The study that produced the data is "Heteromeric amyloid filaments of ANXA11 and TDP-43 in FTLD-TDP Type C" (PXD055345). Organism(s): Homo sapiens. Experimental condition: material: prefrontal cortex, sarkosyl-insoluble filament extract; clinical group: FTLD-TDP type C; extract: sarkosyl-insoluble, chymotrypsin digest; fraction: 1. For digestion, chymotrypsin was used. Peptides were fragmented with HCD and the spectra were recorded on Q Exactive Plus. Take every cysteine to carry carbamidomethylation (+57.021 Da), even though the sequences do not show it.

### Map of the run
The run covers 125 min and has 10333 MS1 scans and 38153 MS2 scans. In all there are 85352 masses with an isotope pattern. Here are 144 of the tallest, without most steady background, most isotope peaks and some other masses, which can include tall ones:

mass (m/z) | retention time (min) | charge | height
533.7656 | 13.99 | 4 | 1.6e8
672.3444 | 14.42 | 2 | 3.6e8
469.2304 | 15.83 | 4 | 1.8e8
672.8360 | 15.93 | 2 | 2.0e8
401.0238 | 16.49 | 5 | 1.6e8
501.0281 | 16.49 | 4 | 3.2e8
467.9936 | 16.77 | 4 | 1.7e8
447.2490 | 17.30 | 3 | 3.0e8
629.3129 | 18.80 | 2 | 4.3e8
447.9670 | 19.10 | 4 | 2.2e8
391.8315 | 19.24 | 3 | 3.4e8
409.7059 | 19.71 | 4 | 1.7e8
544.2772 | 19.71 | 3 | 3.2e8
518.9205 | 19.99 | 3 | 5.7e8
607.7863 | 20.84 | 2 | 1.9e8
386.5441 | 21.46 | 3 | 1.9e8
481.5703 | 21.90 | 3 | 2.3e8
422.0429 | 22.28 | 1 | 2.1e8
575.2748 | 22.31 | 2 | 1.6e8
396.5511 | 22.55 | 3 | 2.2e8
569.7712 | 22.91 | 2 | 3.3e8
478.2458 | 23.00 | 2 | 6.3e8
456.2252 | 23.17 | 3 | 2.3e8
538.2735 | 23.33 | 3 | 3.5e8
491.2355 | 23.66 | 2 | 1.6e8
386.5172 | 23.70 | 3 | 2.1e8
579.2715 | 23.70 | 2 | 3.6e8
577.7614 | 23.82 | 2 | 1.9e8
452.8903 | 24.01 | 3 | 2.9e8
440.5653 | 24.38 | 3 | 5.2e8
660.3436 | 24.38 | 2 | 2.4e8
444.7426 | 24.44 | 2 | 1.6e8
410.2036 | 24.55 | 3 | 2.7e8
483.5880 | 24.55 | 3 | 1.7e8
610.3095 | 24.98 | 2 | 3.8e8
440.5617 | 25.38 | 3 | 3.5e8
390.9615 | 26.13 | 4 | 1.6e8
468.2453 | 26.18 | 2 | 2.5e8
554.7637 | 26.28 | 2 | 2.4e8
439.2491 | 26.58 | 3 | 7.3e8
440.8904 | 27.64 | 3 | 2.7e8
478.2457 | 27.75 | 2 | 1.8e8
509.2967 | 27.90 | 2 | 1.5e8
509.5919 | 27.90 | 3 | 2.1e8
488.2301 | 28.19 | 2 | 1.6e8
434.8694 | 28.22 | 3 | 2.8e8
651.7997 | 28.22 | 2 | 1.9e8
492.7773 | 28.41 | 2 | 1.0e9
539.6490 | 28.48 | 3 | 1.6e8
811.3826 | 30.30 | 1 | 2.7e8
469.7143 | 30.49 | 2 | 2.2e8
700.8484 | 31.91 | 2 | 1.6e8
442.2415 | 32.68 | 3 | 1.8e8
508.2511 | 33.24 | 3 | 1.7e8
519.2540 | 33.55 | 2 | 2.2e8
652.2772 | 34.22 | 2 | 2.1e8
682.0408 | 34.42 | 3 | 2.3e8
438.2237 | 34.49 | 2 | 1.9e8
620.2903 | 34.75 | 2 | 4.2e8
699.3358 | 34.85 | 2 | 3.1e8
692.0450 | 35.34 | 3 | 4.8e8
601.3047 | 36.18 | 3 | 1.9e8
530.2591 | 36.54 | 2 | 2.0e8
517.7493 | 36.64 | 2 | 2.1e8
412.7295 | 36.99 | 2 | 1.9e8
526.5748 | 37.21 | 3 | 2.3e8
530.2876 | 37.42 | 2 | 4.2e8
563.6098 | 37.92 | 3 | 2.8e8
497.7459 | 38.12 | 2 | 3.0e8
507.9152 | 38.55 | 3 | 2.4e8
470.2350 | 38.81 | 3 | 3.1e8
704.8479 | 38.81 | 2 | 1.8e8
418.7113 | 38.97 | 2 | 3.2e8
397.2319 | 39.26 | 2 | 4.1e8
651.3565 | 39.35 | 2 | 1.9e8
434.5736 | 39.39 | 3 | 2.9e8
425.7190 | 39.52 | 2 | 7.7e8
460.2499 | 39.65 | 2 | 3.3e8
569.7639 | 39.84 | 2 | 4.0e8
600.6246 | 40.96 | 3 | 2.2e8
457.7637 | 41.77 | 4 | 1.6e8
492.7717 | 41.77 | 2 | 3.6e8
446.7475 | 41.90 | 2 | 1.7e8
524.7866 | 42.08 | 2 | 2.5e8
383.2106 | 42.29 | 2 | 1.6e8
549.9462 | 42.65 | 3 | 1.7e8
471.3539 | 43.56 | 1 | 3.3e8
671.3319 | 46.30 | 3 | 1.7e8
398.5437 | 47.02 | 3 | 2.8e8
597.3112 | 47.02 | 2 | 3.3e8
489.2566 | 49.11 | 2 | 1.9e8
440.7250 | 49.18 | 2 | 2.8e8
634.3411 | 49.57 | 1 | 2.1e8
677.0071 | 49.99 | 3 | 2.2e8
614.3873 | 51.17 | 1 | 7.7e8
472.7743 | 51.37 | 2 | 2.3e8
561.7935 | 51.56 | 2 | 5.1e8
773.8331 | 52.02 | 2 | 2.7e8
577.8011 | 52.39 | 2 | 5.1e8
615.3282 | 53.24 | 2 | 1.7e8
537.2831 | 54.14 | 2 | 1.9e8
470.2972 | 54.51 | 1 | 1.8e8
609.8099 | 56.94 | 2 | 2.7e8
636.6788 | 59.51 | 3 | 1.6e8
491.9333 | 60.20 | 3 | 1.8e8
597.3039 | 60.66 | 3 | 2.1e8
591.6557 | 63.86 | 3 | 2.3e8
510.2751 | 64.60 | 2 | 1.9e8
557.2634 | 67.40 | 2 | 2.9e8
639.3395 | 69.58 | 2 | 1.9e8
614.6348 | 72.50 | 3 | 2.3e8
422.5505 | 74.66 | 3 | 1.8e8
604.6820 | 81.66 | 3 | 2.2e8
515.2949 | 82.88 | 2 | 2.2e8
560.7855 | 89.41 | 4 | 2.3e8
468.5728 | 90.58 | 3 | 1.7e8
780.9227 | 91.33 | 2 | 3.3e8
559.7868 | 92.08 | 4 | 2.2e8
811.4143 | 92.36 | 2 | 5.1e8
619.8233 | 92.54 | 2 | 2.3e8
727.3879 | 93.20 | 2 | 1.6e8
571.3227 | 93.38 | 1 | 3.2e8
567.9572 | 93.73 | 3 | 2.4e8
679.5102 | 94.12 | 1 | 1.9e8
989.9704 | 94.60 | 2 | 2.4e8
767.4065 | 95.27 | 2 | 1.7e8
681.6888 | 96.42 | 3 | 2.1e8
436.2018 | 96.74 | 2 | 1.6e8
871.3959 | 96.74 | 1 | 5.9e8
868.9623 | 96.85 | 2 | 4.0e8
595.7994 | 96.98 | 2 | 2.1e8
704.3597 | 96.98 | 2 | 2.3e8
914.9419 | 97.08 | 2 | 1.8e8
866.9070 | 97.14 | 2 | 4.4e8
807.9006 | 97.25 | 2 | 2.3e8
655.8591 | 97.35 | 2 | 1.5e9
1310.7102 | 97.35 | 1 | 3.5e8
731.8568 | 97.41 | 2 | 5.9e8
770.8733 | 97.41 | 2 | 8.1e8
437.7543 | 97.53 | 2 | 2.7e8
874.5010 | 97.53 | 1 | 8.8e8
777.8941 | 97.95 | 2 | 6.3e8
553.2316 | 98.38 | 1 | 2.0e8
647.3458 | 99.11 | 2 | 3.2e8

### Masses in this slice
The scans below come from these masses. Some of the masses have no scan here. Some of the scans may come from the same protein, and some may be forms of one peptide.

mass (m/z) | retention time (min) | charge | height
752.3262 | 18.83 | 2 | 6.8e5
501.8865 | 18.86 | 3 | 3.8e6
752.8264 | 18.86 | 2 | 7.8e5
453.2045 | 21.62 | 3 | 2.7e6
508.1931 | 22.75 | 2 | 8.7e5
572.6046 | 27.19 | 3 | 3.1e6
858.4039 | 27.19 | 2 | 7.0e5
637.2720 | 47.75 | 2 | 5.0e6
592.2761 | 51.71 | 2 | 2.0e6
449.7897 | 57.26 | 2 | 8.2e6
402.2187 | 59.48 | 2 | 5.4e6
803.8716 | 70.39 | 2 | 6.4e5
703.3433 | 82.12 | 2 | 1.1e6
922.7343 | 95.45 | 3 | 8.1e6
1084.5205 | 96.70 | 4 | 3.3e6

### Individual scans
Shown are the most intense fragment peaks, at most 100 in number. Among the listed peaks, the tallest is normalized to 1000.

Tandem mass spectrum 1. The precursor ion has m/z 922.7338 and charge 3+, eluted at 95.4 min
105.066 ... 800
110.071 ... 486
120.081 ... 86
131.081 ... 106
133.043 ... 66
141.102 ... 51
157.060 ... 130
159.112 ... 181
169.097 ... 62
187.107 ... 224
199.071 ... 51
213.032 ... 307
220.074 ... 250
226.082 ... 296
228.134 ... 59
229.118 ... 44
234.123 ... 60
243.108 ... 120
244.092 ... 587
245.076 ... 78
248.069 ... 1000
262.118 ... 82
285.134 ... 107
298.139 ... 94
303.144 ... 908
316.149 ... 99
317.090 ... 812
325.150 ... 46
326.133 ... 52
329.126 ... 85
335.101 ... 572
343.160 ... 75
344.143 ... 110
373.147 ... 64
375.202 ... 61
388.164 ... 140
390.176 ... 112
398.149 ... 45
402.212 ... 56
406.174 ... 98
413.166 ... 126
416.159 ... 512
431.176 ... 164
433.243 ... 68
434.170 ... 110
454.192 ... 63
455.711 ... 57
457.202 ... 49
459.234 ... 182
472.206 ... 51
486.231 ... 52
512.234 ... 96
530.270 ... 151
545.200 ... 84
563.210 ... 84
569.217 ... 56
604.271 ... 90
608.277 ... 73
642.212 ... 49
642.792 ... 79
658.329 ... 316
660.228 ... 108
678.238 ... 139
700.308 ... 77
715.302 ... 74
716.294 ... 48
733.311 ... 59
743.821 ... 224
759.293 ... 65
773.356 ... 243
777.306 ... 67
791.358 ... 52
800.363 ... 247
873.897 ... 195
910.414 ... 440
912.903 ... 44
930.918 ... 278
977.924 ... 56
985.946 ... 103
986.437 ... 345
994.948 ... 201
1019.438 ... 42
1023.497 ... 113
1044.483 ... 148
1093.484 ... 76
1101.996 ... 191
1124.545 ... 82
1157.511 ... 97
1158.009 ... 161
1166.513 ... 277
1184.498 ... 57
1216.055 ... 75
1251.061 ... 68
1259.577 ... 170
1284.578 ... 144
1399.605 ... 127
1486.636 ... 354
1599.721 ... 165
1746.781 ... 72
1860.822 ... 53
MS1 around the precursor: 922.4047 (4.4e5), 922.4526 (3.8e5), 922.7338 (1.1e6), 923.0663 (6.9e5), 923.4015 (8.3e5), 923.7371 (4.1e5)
Fragment assignments:
| m/z | ion |
|---|---|
| 303.144 | y2 +HF |
| 402.212 | y3 +V |
| 459.234 | y4 +G |
| 530.270 | y5 +A |
| 658.329 | y7 +GA |
| 773.356 | y8 +D |
| 910.414 | y9 +H |
| 455.711 | y9^2 |
| 1023.497 | y10 +I |
| 1124.545 | y11 +T |
| 1284.578 | y12 +C |
| 642.792 | y12^2 |
| 1399.605 | y13 +D |
| 700.308 | y13^2 |
| 1486.636 | y14 +S |
| 743.821 | y14^2 |
| 1599.721 | y15 +L |
| 800.363 | y15^2 |
| 1746.781 | y16 +F |
| 873.897 | y16^2 |
| 1860.822 | y17 +N |
| 930.918 | y17^2 |
| 994.948 | y18^2 +Q |
| 1044.483 | y19^2 +V |
| 1101.996 | y20^2 +D |
| 1166.513 | y21^2 +E |
| 1216.055 | y22^2 +V |
| 1259.577 | y23^2 +S |
| 248.069 | b2 +SC |
| 335.101 | b3 +S |
| 434.170 | b4 +V |
| 563.210 | b5 +E |
| 678.238 | b6 +D |
| 777.306 | b7 +V |
| 285.134 | y2-H2O |
| 791.358 | y15-H2O^2 |
| 985.946 | y18-H2O^2 |
| 986.437 | y18-NH3^2 |
| 1093.484 | y20-NH3^2 |
| 1157.511 | y21-H2O^2 |
| 1158.009 | y21-NH3^2 |
| 1251.061 | y23-NH3^2 |
| 317.090 | b3-H2O |
| 416.159 | b4-H2O |
| 545.200 | b5-H2O |
| 660.228 | b6-H2O |
| 759.293 | b7-H2O |
| 220.074 | a2 |
| 406.174 | a4 |
| 159.112 | internal-SV-CO |
| 169.097 | internal-SV-H2O |
| 187.107 | internal-SV |
| 228.134 | internal-VQ |
| 229.118 | internal-VE |
| 234.123 | internal-NF-CO |
| 243.108 | internal-QN |
| 244.092 | internal-DGA |
| 245.076 | internal-ED |
| 262.118 | internal-NF |
| 298.139 | internal-SVE-H2O |
| 316.149 | internal-SVE |
| 326.133 | internal-VED-H2O |
| 343.160 | internal-DVQ |
| 344.143 | internal-VED |
| 375.202 | internal-NFL |
| 390.176 | internal-QNF |
| 431.176 | internal-SVED |
| 457.202 | internal-DVQN |
| 472.206 | internal-EDVQ |
| 110.071 | imm(H) |
| 120.081 | imm(F) |
| 133.043 | imm(C(cam)) |
Hits:
1. SCSVEDVQNFLSDCTIHDGAAGVHF isolated at M+1 (very strong, 99%)
Protein: Heterogeneous nuclear ribonucleoprotein F (HNRNPF, P52597)

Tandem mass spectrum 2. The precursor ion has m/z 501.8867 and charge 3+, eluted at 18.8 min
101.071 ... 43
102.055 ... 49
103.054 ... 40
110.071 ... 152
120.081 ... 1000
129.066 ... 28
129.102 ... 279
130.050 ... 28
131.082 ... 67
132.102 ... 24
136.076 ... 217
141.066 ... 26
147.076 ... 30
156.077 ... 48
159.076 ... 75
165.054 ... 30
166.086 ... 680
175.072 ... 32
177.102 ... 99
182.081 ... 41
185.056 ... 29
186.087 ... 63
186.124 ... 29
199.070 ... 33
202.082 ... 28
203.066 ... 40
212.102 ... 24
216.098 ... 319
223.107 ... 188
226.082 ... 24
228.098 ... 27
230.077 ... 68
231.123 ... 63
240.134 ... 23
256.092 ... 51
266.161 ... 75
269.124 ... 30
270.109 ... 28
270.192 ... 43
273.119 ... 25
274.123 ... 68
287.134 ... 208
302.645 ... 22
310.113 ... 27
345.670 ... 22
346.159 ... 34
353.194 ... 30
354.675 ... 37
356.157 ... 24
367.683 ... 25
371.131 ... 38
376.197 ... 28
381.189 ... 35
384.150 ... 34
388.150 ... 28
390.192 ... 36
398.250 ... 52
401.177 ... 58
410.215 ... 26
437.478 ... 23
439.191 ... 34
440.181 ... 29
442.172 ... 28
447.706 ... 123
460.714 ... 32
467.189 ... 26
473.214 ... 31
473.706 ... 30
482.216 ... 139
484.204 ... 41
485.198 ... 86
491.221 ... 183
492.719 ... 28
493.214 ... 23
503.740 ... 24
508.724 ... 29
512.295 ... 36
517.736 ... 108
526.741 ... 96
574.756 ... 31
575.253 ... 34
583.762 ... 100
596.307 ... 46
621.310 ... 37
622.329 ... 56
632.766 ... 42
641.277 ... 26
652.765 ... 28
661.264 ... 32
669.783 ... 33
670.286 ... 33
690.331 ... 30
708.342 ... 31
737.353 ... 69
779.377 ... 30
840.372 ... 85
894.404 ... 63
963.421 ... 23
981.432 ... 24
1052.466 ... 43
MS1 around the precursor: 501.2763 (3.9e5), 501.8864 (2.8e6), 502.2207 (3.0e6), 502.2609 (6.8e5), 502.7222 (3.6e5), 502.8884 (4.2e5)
Fragment assignments:
| m/z | ion |
|---|---|
| 166.086 | y1 +F |
| 223.107 | y2 +G |
| 266.161 | b2 +KH |
| 353.194 | b3 +S |
| 177.102 | b3^2 |
| 410.215 | b4 +G |
| 621.310 | b6 +PN |
| 708.342 | b7 +S |
| 354.675 | b7^2 |
| 779.377 | b8 +A |
| 390.192 | b8^2 |
| 894.404 | b9 +D |
| 447.706 | b9^2 |
| 981.432 | b10 +S |
| 491.221 | b10^2 |
| 1052.466 | b11 +A |
| 526.741 | b11^2 |
| 583.762 | b12^2 +N |
| 641.277 | b13^2 +D |
| 669.783 | b14^2 +G |
| 302.645 | b6-NH3^2 |
| 690.331 | b7-H2O |
| 345.670 | b7-H2O^2 |
| 346.159 | b7-NH3^2 |
| 381.189 | b8-H2O^2 |
| 439.191 | b9-NH3^2 |
| 963.421 | b10-H2O |
| 482.216 | b10-H2O^2 |
| 517.736 | b11-H2O^2 |
| 574.756 | b12-H2O^2 |
| 575.253 | b12-NH3^2 |
| 632.766 | b13-NH3^2 |
| 131.082 | internal-SA-CO |
| 141.066 | internal-SA-H2O |
| 159.076 | internal-SA |
| 175.072 | internal-DS-CO |
| 185.056 | internal-DS-H2O |
| 186.087 | internal-AN |
| 202.082 | internal-NS |
| 203.066 | internal-DS |
| 212.102 | internal-PN |
| 230.077 | internal-ND |
| 269.124 | internal-GPN |
| 273.119 | internal-NSA |
| 356.157 | internal-SGPN |
| 485.198 | internal-PNSAD |
| 110.071 | imm(H) |
| 120.081 | imm(F) |
| 670.286 | b14^2 iso1 |
Hits:
1. KHSGPNSADSANDGF (very strong, 99%)
Protein: Heterogeneous nuclear ribonucleoprotein F (HNRNPF, P52597)

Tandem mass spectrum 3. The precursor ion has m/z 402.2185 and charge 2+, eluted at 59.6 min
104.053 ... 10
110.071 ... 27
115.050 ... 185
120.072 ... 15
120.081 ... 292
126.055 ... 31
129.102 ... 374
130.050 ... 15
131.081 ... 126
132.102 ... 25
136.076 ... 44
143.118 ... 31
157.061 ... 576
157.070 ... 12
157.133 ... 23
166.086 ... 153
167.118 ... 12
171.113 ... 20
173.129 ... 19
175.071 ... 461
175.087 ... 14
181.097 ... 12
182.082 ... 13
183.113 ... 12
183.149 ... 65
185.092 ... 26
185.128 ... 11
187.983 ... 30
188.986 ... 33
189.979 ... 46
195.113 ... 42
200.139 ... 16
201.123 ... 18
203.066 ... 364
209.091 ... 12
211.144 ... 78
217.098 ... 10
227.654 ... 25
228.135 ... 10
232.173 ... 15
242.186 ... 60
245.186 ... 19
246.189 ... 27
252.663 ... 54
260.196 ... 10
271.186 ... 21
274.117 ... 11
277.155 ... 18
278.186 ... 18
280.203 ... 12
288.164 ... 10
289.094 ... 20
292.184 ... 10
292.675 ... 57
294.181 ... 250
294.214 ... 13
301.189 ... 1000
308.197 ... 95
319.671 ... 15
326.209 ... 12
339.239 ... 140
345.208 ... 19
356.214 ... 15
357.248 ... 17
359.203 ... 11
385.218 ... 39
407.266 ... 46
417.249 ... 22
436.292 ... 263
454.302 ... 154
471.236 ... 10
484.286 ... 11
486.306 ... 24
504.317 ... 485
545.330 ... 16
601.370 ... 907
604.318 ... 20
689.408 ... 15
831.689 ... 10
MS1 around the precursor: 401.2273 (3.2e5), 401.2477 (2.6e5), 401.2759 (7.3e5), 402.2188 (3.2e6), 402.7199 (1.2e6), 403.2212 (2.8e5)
Fragment assignments:
| m/z | ion |
|---|---|
| 166.086 | y1 +F |
| 294.181 | y2 +K |
| 407.266 | y3 +L |
| 504.317 | y4 +P |
| 252.663 | y4^2 |
| 601.370 | y5 +P |
| 301.189 | y5^2 |
| 203.066 | b2 +SD |
| 277.155 | y2-NH3 |
| 486.306 | y4-H2O |
| 292.675 | y5-NH3^2 |
| 175.071 | a2 |
| 167.118 | internal-PP-CO |
| 183.149 | internal-PL-CO |
| 195.113 | internal-PP |
| 211.144 | internal-PL |
| 242.186 | internal-LK |
| 308.197 | internal-PPL |
| 339.239 | internal-PLK |
| 436.292 | internal-PPLK |
| 120.081 | imm(F) |
Hits:
1. SDPPLKF (very strong, 99%)
Protein: Heterogeneous nuclear ribonucleoprotein F (HNRNPF, P52597)

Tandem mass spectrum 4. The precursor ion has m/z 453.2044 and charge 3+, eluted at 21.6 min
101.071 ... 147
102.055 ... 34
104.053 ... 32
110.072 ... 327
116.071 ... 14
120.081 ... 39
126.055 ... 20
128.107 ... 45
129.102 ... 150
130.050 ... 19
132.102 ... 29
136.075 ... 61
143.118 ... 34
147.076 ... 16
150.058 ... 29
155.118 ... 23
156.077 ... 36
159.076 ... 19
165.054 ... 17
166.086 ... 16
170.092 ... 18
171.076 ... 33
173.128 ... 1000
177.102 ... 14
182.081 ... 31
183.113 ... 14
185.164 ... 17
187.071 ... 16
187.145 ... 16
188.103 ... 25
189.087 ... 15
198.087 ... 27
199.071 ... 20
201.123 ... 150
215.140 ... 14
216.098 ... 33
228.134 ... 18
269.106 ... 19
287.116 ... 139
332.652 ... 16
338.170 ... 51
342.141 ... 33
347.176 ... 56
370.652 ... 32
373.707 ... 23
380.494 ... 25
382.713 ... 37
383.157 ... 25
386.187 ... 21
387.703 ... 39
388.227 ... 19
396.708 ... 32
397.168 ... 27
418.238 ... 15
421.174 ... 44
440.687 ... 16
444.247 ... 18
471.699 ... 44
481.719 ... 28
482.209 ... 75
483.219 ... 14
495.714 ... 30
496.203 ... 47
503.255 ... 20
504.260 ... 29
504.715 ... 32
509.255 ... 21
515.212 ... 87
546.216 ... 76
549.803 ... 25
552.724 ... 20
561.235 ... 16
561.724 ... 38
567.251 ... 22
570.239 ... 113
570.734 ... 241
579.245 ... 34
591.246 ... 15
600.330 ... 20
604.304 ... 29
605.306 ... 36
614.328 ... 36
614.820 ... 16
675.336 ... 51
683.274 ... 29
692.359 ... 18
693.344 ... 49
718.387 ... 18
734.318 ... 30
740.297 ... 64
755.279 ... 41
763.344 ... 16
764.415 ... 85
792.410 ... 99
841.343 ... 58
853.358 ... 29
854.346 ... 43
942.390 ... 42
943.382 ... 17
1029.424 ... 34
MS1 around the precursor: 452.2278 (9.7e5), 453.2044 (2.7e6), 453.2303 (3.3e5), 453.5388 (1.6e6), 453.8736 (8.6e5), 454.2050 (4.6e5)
Fragment assignments:
| m/z | ion |
|---|---|
| 150.058 | y1 +M |
| 287.116 | y2 +H |
| 386.187 | y3 +V |
| 546.216 | y4 +C |
| 683.274 | y5 +H |
| 342.141 | y5^2 |
| 740.297 | y6 +G |
| 370.652 | y6^2 |
| 841.343 | y7 +T |
| 421.174 | y7^2 |
| 942.390 | y8 +T |
| 471.699 | y8^2 |
| 1029.424 | y9 +S |
| 515.212 | y9^2 |
| 579.245 | y10^2 +Q |
| 201.123 | b2 +TV |
| 675.336 | b7 |
| 269.106 | y2-H2O |
| 570.239 | y10-H2O^2 |
| 570.734 | y10-NH3^2 |
| 183.113 | b2-H2O |
| 173.128 | a2 |
| 159.076 | internal-TG |
| 171.076 | internal-ST-H2O |
| 188.103 | internal-QS-CO |
| 189.087 | internal-ST |
| 198.087 | internal-QS-H2O |
| 216.098 | internal-QS |
| 228.134 | internal-VQ |
| 397.168 | internal-HCV |
| 101.071 | imm(Q) |
| 104.053 | imm(M) |
| 110.072 | imm(H) |
Hits:
1. TVQSTTGHCVHM (very strong, 99%)
Protein: Heterogeneous nuclear ribonucleoprotein F (HNRNPF, P52597)

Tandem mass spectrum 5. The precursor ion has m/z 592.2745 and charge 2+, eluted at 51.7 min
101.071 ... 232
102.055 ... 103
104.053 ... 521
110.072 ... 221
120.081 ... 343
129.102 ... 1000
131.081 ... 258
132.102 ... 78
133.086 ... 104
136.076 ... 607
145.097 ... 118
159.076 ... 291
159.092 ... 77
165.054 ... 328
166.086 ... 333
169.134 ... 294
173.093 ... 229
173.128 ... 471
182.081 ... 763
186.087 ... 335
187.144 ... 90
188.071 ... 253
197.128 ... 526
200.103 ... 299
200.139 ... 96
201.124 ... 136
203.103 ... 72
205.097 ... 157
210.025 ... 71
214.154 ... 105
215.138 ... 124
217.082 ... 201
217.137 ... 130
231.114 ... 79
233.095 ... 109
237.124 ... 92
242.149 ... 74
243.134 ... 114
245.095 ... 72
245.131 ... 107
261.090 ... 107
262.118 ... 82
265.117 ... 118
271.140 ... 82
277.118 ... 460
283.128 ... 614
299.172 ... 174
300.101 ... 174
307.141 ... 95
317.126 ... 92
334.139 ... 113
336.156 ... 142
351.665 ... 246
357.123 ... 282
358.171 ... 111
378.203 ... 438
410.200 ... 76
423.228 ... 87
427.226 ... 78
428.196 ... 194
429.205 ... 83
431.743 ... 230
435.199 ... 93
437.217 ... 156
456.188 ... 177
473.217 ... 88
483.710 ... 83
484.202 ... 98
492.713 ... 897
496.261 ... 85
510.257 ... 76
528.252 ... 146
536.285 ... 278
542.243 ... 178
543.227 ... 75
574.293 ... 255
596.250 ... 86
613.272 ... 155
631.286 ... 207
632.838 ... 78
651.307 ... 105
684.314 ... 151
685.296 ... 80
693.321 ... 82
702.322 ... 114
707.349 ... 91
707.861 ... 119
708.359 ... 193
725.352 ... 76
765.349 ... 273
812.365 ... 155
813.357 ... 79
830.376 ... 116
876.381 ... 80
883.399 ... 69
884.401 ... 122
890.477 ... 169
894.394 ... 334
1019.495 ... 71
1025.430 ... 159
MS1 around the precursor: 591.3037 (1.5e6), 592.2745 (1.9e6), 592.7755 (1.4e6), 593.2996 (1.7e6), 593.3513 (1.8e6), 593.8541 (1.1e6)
Fragment assignments:
| m/z | ion |
|---|---|
| 182.081 | y1 +Y |
| 283.128 | y2 +T |
| 186.087 | b2 +QG |
| 317.126 | b3 +M |
| 473.217 | b5 +GV |
| 631.286 | b7 +SA |
| 702.322 | b8 +A |
| 830.376 | b9 +Q |
| 265.117 | y2-H2O |
| 336.156 | y3-H2O |
| 693.321 | y7-H2O |
| 300.101 | b3-NH3 |
| 357.123 | b4-NH3 |
| 456.188 | b5-NH3 |
| 542.243 | b6-H2O |
| 543.227 | b6-NH3 |
| 613.272 | b7-H2O |
| 684.314 | b8-H2O |
| 685.296 | b8-NH3 |
| 812.365 | b9-H2O |
| 813.357 | b9-NH3 |
| 883.399 | b10-H2O |
| 101.071 | a1 |
| 271.140 | internal-AAQ |
| 358.171 | internal-SAAQ |
| 104.053 | imm(M) |
| 136.076 | imm(Y) |
Hits:
1. QGMGVSAAQATY (very strong, 99%)
Protein: Heterogeneous nuclear ribonucleoprotein F (HNRNPF, P52597)

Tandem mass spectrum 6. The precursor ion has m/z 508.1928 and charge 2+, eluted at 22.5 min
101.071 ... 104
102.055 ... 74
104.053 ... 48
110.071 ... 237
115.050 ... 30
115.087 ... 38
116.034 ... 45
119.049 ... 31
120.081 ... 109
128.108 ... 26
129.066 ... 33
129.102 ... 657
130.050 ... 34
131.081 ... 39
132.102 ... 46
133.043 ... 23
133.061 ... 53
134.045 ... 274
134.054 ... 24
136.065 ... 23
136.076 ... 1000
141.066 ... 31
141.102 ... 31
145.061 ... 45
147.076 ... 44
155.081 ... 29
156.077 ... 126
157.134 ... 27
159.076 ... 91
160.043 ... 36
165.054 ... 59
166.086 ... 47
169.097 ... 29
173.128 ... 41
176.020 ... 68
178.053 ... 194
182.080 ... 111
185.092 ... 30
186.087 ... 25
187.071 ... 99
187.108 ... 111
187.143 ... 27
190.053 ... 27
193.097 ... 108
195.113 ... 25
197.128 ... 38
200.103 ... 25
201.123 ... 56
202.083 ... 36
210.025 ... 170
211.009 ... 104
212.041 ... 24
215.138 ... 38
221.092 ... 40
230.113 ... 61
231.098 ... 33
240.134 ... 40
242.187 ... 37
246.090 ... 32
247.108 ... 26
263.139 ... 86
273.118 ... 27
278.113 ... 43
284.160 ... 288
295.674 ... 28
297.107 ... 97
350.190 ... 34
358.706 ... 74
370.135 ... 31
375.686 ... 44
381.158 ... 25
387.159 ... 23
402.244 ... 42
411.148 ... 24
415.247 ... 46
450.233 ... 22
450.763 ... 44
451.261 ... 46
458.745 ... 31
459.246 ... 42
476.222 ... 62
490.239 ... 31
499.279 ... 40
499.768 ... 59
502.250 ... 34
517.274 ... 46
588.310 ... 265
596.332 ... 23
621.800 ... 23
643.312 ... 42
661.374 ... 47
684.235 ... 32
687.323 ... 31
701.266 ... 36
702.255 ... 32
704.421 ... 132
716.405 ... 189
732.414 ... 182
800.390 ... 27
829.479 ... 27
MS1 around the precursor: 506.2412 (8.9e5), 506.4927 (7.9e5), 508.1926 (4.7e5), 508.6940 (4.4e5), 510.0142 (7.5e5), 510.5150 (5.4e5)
Fragment assignments:
| m/z | ion |
|---|---|
| 134.045 | y1 +D |
| 297.107 | y2 +Y |
| 411.148 | y4 +GG |
| 145.061 | b2 +SG |
| 273.118 | b3 +Q |
| 387.159 | b4 +N |
| 116.034 | y1-H2O |
| 370.135 | b4-NH3 |
| 701.266 | b8-H2O |
| 702.255 | b8-NH3 |
| 246.090 | internal-MGG |
| 278.113 | internal-GGY |
| 101.071 | imm(Q) |
| 104.053 | imm(M) |
| 136.076 | imm(Y) |
Hits:
1. SGQNSMGGYD (strong, 85%)
2. anything else (very weak, 15%)
Protein: Heterogeneous nuclear ribonucleoprotein F (HNRNPF, P52597)

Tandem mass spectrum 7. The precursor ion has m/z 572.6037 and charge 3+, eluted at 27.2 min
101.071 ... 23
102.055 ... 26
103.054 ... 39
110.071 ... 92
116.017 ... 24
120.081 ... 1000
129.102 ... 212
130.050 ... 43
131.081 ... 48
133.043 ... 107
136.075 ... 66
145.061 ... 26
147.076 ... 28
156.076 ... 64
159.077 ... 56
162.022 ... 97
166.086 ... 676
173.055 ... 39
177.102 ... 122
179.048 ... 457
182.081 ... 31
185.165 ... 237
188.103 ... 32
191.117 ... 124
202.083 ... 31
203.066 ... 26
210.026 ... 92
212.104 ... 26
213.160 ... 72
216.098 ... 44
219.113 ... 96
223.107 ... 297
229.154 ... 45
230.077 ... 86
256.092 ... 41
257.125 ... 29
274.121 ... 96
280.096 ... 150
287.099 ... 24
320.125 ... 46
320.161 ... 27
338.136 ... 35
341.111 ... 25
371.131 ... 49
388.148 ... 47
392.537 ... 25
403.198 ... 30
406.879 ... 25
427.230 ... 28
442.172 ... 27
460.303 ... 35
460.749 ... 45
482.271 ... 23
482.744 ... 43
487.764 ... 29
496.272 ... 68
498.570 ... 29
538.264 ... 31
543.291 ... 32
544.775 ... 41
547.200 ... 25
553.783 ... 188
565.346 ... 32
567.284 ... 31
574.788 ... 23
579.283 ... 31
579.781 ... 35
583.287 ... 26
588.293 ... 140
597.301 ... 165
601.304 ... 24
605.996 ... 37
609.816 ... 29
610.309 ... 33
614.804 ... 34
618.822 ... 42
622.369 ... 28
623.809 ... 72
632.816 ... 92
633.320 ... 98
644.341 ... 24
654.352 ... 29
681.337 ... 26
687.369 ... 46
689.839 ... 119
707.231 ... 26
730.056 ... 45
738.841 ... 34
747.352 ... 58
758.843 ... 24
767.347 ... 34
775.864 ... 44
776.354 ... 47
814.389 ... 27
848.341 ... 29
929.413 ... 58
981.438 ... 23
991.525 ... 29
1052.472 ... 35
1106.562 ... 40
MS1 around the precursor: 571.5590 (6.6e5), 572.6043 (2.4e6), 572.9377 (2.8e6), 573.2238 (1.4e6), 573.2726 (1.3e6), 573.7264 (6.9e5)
Relative to scan 2, the neutral mass is about 212.15 Da heavier. Recurring here: scan 2's y1 and y2. Moved by the same mass, divided by the ion's charge: that scan's b3 to 565.346 (b5 here), b4 to 622.369 (b6 here), b7^2 to 460.749 (b9^2 here), b8 to 991.525 (b10 here), b8^2 to 496.272 (b10^2 here).
Fragment assignments:
| m/z | ion |
|---|---|
| 166.086 | y1 +F |
| 223.107 | y2 +G |
| 338.136 | y3 +D |
| 213.160 | b2 +VL |
| 565.346 | b5 +KHS |
| 622.369 | b6 +G |
| 460.749 | b9^2 +PNS |
| 991.525 | b10 +A |
| 496.272 | b10^2 |
| 1106.562 | b11 +D |
| 553.783 | b11^2 |
| 597.301 | b12^2 +S |
| 632.816 | b13^2 +A |
| 689.839 | b14^2 +N |
| 747.352 | b15^2 +D |
| 775.864 | b16^2 +G |
| 320.125 | y3-H2O |
| 460.303 | b4-H2O |
| 544.775 | b11-H2O^2 |
| 588.293 | b12-H2O^2 |
| 623.809 | b13-H2O^2 |
| 738.841 | b15-NH3^2 |
| 767.347 | b16-NH3^2 |
| 185.165 | a2 |
| 131.081 | internal-SA-CO |
| 145.061 | internal-SG |
| 159.077 | internal-SA |
| 173.055 | internal-DG |
| 202.083 | internal-NS |
| 203.066 | internal-DS |
| 212.104 | internal-PN |
| 230.077 | internal-ND |
| 287.099 | internal-NDG |
| 388.148 | internal-NSAD |
| 110.071 | imm(H) |
| 120.081 | imm(F) |
| 633.320 | b13^2 iso1 |
Hits:
1. VLKHSGPNSADSANDGF (very strong, 99%)
Protein: Heterogeneous nuclear ribonucleoprotein F (HNRNPF, P52597)

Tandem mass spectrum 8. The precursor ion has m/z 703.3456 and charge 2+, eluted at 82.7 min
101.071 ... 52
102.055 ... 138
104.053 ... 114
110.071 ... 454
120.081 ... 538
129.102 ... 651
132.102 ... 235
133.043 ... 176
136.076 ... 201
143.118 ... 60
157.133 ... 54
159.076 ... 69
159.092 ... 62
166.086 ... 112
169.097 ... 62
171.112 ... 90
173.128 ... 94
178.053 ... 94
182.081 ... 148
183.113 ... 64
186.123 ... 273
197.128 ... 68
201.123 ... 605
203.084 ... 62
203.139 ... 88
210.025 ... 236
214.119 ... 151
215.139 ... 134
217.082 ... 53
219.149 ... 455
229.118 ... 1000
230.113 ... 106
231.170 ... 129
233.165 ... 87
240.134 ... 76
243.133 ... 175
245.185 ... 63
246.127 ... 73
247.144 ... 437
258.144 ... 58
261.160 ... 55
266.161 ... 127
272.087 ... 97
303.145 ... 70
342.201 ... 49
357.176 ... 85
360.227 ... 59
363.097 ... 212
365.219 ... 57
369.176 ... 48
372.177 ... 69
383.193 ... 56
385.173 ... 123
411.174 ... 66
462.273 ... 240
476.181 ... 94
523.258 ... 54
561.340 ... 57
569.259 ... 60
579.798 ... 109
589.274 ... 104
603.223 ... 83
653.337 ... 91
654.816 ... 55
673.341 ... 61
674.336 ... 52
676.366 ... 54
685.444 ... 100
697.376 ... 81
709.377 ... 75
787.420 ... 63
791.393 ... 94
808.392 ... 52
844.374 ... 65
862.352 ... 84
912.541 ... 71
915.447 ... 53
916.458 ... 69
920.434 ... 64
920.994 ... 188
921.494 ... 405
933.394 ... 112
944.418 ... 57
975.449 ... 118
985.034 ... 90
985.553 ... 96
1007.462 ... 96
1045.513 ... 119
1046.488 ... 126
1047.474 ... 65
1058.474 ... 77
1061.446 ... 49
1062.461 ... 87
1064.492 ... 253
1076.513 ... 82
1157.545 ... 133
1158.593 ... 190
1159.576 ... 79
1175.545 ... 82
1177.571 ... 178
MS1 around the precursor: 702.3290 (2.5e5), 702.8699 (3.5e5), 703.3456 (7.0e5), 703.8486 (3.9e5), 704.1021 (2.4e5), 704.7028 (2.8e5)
Fragment assignments:
| m/z | ion |
|---|---|
| 132.102 | y1 +L |
| 203.139 | y2 +A |
| 462.273 | y4 +KM |
| 561.340 | y5 +V |
| 676.366 | y6 +D |
| 791.393 | y7 +D |
| 920.434 | y8 +E |
| 1007.462 | y9 +S |
| 1064.492 | y10 +G |
| 1177.571 | y11 +L |
| 229.118 | b2 +VE |
| 342.201 | b3 +L |
| 944.418 | b9 |
| 1046.488 | y10-H2O |
| 1047.474 | y10-NH3 |
| 1159.576 | y11-H2O |
| 201.123 | a2 |
| 240.134 | internal-LGS-H2O |
| 258.144 | internal-LGS |
| 102.055 | imm(E) |
| 104.053 | imm(M) |
Hits:
1. VELGSEDDVKMAL (very strong, 99%)
Protein: Heterogeneous nuclear ribonucleoprotein F (HNRNPF, P52597)

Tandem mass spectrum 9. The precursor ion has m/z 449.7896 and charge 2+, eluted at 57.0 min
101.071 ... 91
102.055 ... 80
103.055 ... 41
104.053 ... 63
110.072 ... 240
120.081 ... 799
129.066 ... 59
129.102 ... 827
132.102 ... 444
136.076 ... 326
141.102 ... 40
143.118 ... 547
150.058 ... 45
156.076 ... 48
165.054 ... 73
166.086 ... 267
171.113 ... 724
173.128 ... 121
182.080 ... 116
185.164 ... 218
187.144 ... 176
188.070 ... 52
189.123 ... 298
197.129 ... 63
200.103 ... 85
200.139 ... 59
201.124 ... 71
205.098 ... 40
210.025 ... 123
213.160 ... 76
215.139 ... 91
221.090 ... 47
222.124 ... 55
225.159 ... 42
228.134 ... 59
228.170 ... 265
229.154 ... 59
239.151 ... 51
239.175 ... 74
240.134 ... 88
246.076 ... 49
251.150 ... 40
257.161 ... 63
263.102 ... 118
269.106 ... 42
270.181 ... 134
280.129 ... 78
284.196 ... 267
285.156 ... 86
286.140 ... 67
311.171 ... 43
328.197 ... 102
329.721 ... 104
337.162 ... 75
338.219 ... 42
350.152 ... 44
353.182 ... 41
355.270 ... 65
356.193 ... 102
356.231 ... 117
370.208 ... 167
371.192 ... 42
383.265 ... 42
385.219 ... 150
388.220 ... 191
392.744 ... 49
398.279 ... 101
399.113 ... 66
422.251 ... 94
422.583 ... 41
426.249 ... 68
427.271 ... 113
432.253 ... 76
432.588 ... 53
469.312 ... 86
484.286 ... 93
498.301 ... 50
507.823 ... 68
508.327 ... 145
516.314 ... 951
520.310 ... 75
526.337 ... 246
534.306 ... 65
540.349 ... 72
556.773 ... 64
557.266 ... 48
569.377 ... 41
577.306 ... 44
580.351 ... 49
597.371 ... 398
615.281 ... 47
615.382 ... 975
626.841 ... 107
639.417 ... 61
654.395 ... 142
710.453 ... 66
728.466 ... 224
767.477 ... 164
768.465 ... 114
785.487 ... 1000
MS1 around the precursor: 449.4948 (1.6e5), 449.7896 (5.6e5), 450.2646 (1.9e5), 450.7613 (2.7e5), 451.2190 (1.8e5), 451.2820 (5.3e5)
Fragment assignments:
| m/z | ion |
|---|---|
| 132.102 | y1 +L |
| 189.123 | y2 +G |
| 388.220 | y4 +QA |
| 516.314 | y5 +K |
| 615.382 | y6 +V |
| 728.466 | y7 +I |
| 785.487 | y8 +G |
| 171.113 | b2 +IG |
| 284.196 | b3 +I |
| 383.265 | b4 +V |
| 639.417 | b6 +KQ |
| 710.453 | b7 +A |
| 767.477 | b8 +G |
| 370.208 | y4-H2O |
| 371.192 | y4-NH3 |
| 768.465 | y8-NH3 |
| 143.118 | a2 |
| 355.270 | a4 |
| 129.066 | internal-AG |
| 185.164 | internal-IV-CO |
| 200.103 | internal-QA |
| 213.160 | internal-IV |
| 228.170 | internal-VK |
| 257.161 | internal-KQ |
| 270.181 | internal-GIV |
| 328.197 | internal-KQA |
| 356.231 | internal-VKQ |
| 385.219 | internal-KQAG |
| 469.312 | internal-IVKQ |
| 101.071 | imm(Q) |
Hits:
1. IGIVKQAGL (very strong, 99%)
Protein: Heterogeneous nuclear ribonucleoprotein F (HNRNPF, P52597)

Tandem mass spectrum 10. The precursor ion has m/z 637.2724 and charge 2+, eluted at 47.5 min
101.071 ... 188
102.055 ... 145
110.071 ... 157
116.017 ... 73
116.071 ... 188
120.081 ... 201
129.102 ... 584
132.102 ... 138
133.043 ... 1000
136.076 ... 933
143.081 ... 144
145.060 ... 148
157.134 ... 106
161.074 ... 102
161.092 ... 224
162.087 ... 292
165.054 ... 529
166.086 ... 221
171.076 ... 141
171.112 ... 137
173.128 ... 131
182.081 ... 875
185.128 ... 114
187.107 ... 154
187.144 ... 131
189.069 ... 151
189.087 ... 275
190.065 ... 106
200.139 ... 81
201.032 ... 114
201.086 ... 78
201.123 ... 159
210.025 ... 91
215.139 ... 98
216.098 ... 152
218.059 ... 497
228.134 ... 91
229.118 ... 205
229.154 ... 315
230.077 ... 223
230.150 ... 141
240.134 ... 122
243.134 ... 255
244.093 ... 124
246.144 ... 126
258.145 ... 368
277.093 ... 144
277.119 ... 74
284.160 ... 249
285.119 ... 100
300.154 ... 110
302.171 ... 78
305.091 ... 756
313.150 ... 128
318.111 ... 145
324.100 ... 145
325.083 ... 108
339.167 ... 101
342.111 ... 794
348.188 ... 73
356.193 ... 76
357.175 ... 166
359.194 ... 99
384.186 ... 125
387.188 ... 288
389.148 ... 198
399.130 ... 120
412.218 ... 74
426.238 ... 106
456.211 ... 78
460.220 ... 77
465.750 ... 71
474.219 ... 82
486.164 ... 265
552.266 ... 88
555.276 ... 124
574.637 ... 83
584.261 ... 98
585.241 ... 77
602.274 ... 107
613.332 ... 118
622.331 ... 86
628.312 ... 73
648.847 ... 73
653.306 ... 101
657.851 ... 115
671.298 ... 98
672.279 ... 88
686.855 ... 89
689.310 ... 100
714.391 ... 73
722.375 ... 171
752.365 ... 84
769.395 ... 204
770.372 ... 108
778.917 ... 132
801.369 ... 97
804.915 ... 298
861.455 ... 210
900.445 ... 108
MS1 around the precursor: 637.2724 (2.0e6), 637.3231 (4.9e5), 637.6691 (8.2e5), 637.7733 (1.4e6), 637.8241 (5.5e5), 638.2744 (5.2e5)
Fragment assignments:
| m/z | ion |
|---|---|
| 182.081 | y1 +Y |
| 342.111 | y2 +C |
| 399.130 | y3 +G |
| 486.164 | y4 +S |
| 145.060 | b2 +SG |
| 258.145 | b3 +L |
| 387.188 | b4 +E |
| 474.219 | b5 +S |
| 602.274 | b6 +Q |
| 689.310 | b7 +S |
| 324.100 | y2-H2O |
| 240.134 | b3-H2O |
| 456.211 | b5-H2O |
| 584.261 | b6-H2O |
| 671.298 | b7-H2O |
| 672.279 | b7-NH3 |
| 770.372 | b8-H2O |
| 230.150 | a3 |
| 359.194 | a4 |
| 300.154 | internal-GLE |
| 305.091 | internal-SGC |
| 101.071 | imm(Q) |
| 102.055 | imm(E) |
| 133.043 | imm(C(cam)) |
| 136.076 | imm(Y) |
Hits:
1. SGLESQSVSGCY (very strong, 99%)
Protein: Heterogeneous nuclear ribonucleoprotein F (HNRNPF, P52597)

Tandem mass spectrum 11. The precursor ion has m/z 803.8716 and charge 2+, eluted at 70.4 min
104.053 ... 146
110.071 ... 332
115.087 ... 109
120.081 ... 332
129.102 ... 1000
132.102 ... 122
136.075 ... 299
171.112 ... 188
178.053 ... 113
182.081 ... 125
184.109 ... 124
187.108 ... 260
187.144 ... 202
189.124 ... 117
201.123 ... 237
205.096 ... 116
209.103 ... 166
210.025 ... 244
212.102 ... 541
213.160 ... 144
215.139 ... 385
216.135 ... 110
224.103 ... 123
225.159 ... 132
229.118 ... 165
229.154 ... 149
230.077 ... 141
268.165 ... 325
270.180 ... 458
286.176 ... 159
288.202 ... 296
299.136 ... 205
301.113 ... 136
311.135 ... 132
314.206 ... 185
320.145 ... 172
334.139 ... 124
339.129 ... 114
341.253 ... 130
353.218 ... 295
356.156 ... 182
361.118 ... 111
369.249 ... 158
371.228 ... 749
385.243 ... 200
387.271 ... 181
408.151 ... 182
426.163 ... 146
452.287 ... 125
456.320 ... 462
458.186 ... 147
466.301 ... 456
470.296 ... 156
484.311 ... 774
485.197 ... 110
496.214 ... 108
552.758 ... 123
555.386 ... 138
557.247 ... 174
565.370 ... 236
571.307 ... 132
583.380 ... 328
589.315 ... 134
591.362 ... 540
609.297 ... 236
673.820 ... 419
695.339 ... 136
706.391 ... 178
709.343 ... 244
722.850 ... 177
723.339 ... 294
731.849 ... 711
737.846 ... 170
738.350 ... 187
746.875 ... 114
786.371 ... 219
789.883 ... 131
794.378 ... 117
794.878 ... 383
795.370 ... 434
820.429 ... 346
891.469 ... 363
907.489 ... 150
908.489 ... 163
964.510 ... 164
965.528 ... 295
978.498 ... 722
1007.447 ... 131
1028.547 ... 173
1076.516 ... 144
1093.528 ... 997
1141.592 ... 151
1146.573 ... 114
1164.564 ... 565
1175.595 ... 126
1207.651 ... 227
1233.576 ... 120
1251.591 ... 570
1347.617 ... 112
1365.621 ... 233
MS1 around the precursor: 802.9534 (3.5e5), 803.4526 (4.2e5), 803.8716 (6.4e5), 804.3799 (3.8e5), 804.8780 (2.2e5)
Fragment assignments:
| m/z | ion |
|---|---|
| 132.102 | y1 +L |
| 288.202 | y2 +R |
| 387.271 | y3 +V |
| 591.362 | y5 +GF |
| 706.391 | y6 +D |
| 820.429 | y7 +N |
| 891.469 | y8 +A |
| 978.498 | y9 +S |
| 1093.528 | y10 +D |
| 1164.564 | y11 +A |
| 1251.591 | y12 +S |
| 731.849 | y14^2 +PN |
| 356.156 | b4 |
| 1233.576 | y12-H2O |
| 1347.617 | y13-H2O |
| 722.850 | y14-H2O^2 |
| 723.339 | y14-NH3^2 |
| 224.103 | b3-H2O |
| 339.129 | b4-NH3 |
| 426.163 | b5-NH3 |
| 496.214 | b6-H2O |
| 794.878 | prec-H2O^2 |
| 795.370 | prec-NH3^2 |
| 299.136 | internal-PNS |
| 301.113 | internal-AND |
| 485.197 | internal-PNSAD |
| 120.081 | imm(F) |
Hits:
1. SGPNSADSANDGFVRL (very strong, 99%)
Protein: Heterogeneous nuclear ribonucleoprotein F (HNRNPF, P52597)

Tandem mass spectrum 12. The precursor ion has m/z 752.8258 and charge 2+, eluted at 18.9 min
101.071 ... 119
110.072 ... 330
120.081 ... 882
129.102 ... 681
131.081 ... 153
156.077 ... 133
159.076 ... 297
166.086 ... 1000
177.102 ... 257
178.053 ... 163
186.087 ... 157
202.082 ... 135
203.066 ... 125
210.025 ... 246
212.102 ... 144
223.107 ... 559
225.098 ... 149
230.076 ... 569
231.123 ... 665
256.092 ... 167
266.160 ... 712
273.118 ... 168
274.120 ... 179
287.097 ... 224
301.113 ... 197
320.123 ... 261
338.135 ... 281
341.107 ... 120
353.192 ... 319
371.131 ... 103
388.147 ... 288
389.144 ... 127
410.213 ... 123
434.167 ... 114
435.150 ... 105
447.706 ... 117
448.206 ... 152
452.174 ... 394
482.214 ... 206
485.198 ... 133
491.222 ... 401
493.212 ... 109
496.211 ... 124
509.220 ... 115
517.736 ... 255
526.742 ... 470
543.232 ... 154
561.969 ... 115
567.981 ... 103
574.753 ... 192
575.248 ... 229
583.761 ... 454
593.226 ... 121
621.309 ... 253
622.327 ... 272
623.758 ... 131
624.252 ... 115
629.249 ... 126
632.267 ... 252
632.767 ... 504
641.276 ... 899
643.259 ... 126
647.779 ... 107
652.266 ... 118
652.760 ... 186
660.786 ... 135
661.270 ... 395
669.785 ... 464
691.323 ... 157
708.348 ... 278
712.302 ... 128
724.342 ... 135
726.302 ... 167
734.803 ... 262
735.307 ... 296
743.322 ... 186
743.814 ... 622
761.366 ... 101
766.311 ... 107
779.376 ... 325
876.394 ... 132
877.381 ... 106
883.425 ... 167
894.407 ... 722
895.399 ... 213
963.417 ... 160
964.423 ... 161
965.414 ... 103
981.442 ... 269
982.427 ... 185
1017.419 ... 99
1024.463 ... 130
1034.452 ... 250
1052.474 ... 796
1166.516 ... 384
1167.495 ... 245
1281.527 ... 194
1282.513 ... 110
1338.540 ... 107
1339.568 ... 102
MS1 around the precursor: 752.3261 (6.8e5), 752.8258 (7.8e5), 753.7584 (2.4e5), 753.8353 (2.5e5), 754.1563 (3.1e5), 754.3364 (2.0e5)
Fragment assignments:
| m/z | ion |
|---|---|
| 166.086 | y1 +F |
| 223.107 | y2 +G |
| 338.135 | y3 +D |
| 452.174 | y4 +N |
| 266.160 | b2 +KH |
| 353.192 | b3 +S |
| 410.213 | b4 +G |
| 621.309 | b6 +PN |
| 708.348 | b7 +S |
| 779.376 | b8 +A |
| 894.407 | b9 +D |
| 447.706 | b9^2 |
| 981.442 | b10 +S |
| 491.222 | b10^2 |
| 1052.474 | b11 +A |
| 526.742 | b11^2 |
| 1166.516 | b12 +N |
| 583.761 | b12^2 |
| 641.276 | b13^2 +D |
| 669.785 | b14^2 +G |
| 320.123 | y3-H2O |
| 434.167 | y4-H2O |
| 435.150 | y4-NH3 |
| 761.366 | b8-H2O |
| 876.394 | b9-H2O |
| 877.381 | b9-NH3 |
| 963.417 | b10-H2O |
| 482.214 | b10-H2O^2 |
| 517.736 | b11-H2O^2 |
| 574.753 | b12-H2O^2 |
| 575.248 | b12-NH3^2 |
| 632.267 | b13-H2O^2 |
| 632.767 | b13-NH3^2 |
| 660.786 | b14-H2O^2 |
| 661.270 | b14-NH3^2 |
| 743.322 | prec-H2O^2 |
| 743.814 | prec-NH3^2 |
| 131.081 | internal-SA-CO |
| 159.076 | internal-SA |
| 186.087 | internal-AN |
| 202.082 | internal-NS |
| 203.066 | internal-DS |
| 212.102 | internal-PN |
| 225.098 | internal-HS |
| 230.076 | internal-ND |
| 273.118 | internal-NSA |
| 287.097 | internal-NDG |
| 301.113 | internal-AND |
| 388.147 | internal-NSAD |
| 485.198 | internal-PNSAD |
| 110.072 | imm(H) |
| 120.081 | imm(F) |
| 448.206 | b9^2 iso1 |
| 964.423 | b10-H2O iso1 |
Hits:
1. KHSGPNSADSANDGF isolated at M+1 (very strong, 99%)
Protein: Heterogeneous nuclear ribonucleoprotein F (HNRNPF, P52597)

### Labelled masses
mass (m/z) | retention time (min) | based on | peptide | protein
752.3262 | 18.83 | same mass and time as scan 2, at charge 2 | KHSGPNSADSANDGF | HNRNPF
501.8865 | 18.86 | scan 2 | KHSGPNSADSANDGF | HNRNPF
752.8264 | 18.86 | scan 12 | KHSGPNSADSANDGF isolated at M+1 | HNRNPF
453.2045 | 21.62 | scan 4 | TVQSTTGHCVHM | HNRNPF
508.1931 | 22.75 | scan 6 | SGQNSMGGYD | HNRNPF
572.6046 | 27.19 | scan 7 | VLKHSGPNSADSANDGF | HNRNPF
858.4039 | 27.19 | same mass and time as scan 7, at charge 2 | VLKHSGPNSADSANDGF | HNRNPF
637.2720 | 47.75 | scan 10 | SGLESQSVSGCY | HNRNPF
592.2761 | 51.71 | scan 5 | QGMGVSAAQATY | HNRNPF
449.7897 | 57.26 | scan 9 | IGIVKQAGL | HNRNPF
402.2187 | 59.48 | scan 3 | SDPPLKF | HNRNPF
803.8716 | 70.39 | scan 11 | SGPNSADSANDGFVRL | HNRNPF
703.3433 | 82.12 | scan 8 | VELGSEDDVKMAL | HNRNPF
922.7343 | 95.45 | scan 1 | SCSVEDVQNFLSDCTIHDGAAGVHF isolated at M+1 | HNRNPF
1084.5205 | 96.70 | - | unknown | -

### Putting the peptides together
- Scans 1, 2, 3, 4, 5, 6, 7, 8, 9, 10, 11 and 12: 11 peptides of Heterogeneous nuclear ribonucleoprotein F (HNRNPF, P52597). These scans cover residues 21-45, 59-71, 96-115, 195-201, 220-228, 282-293, 378-401 and 406-415 of its 415 residues.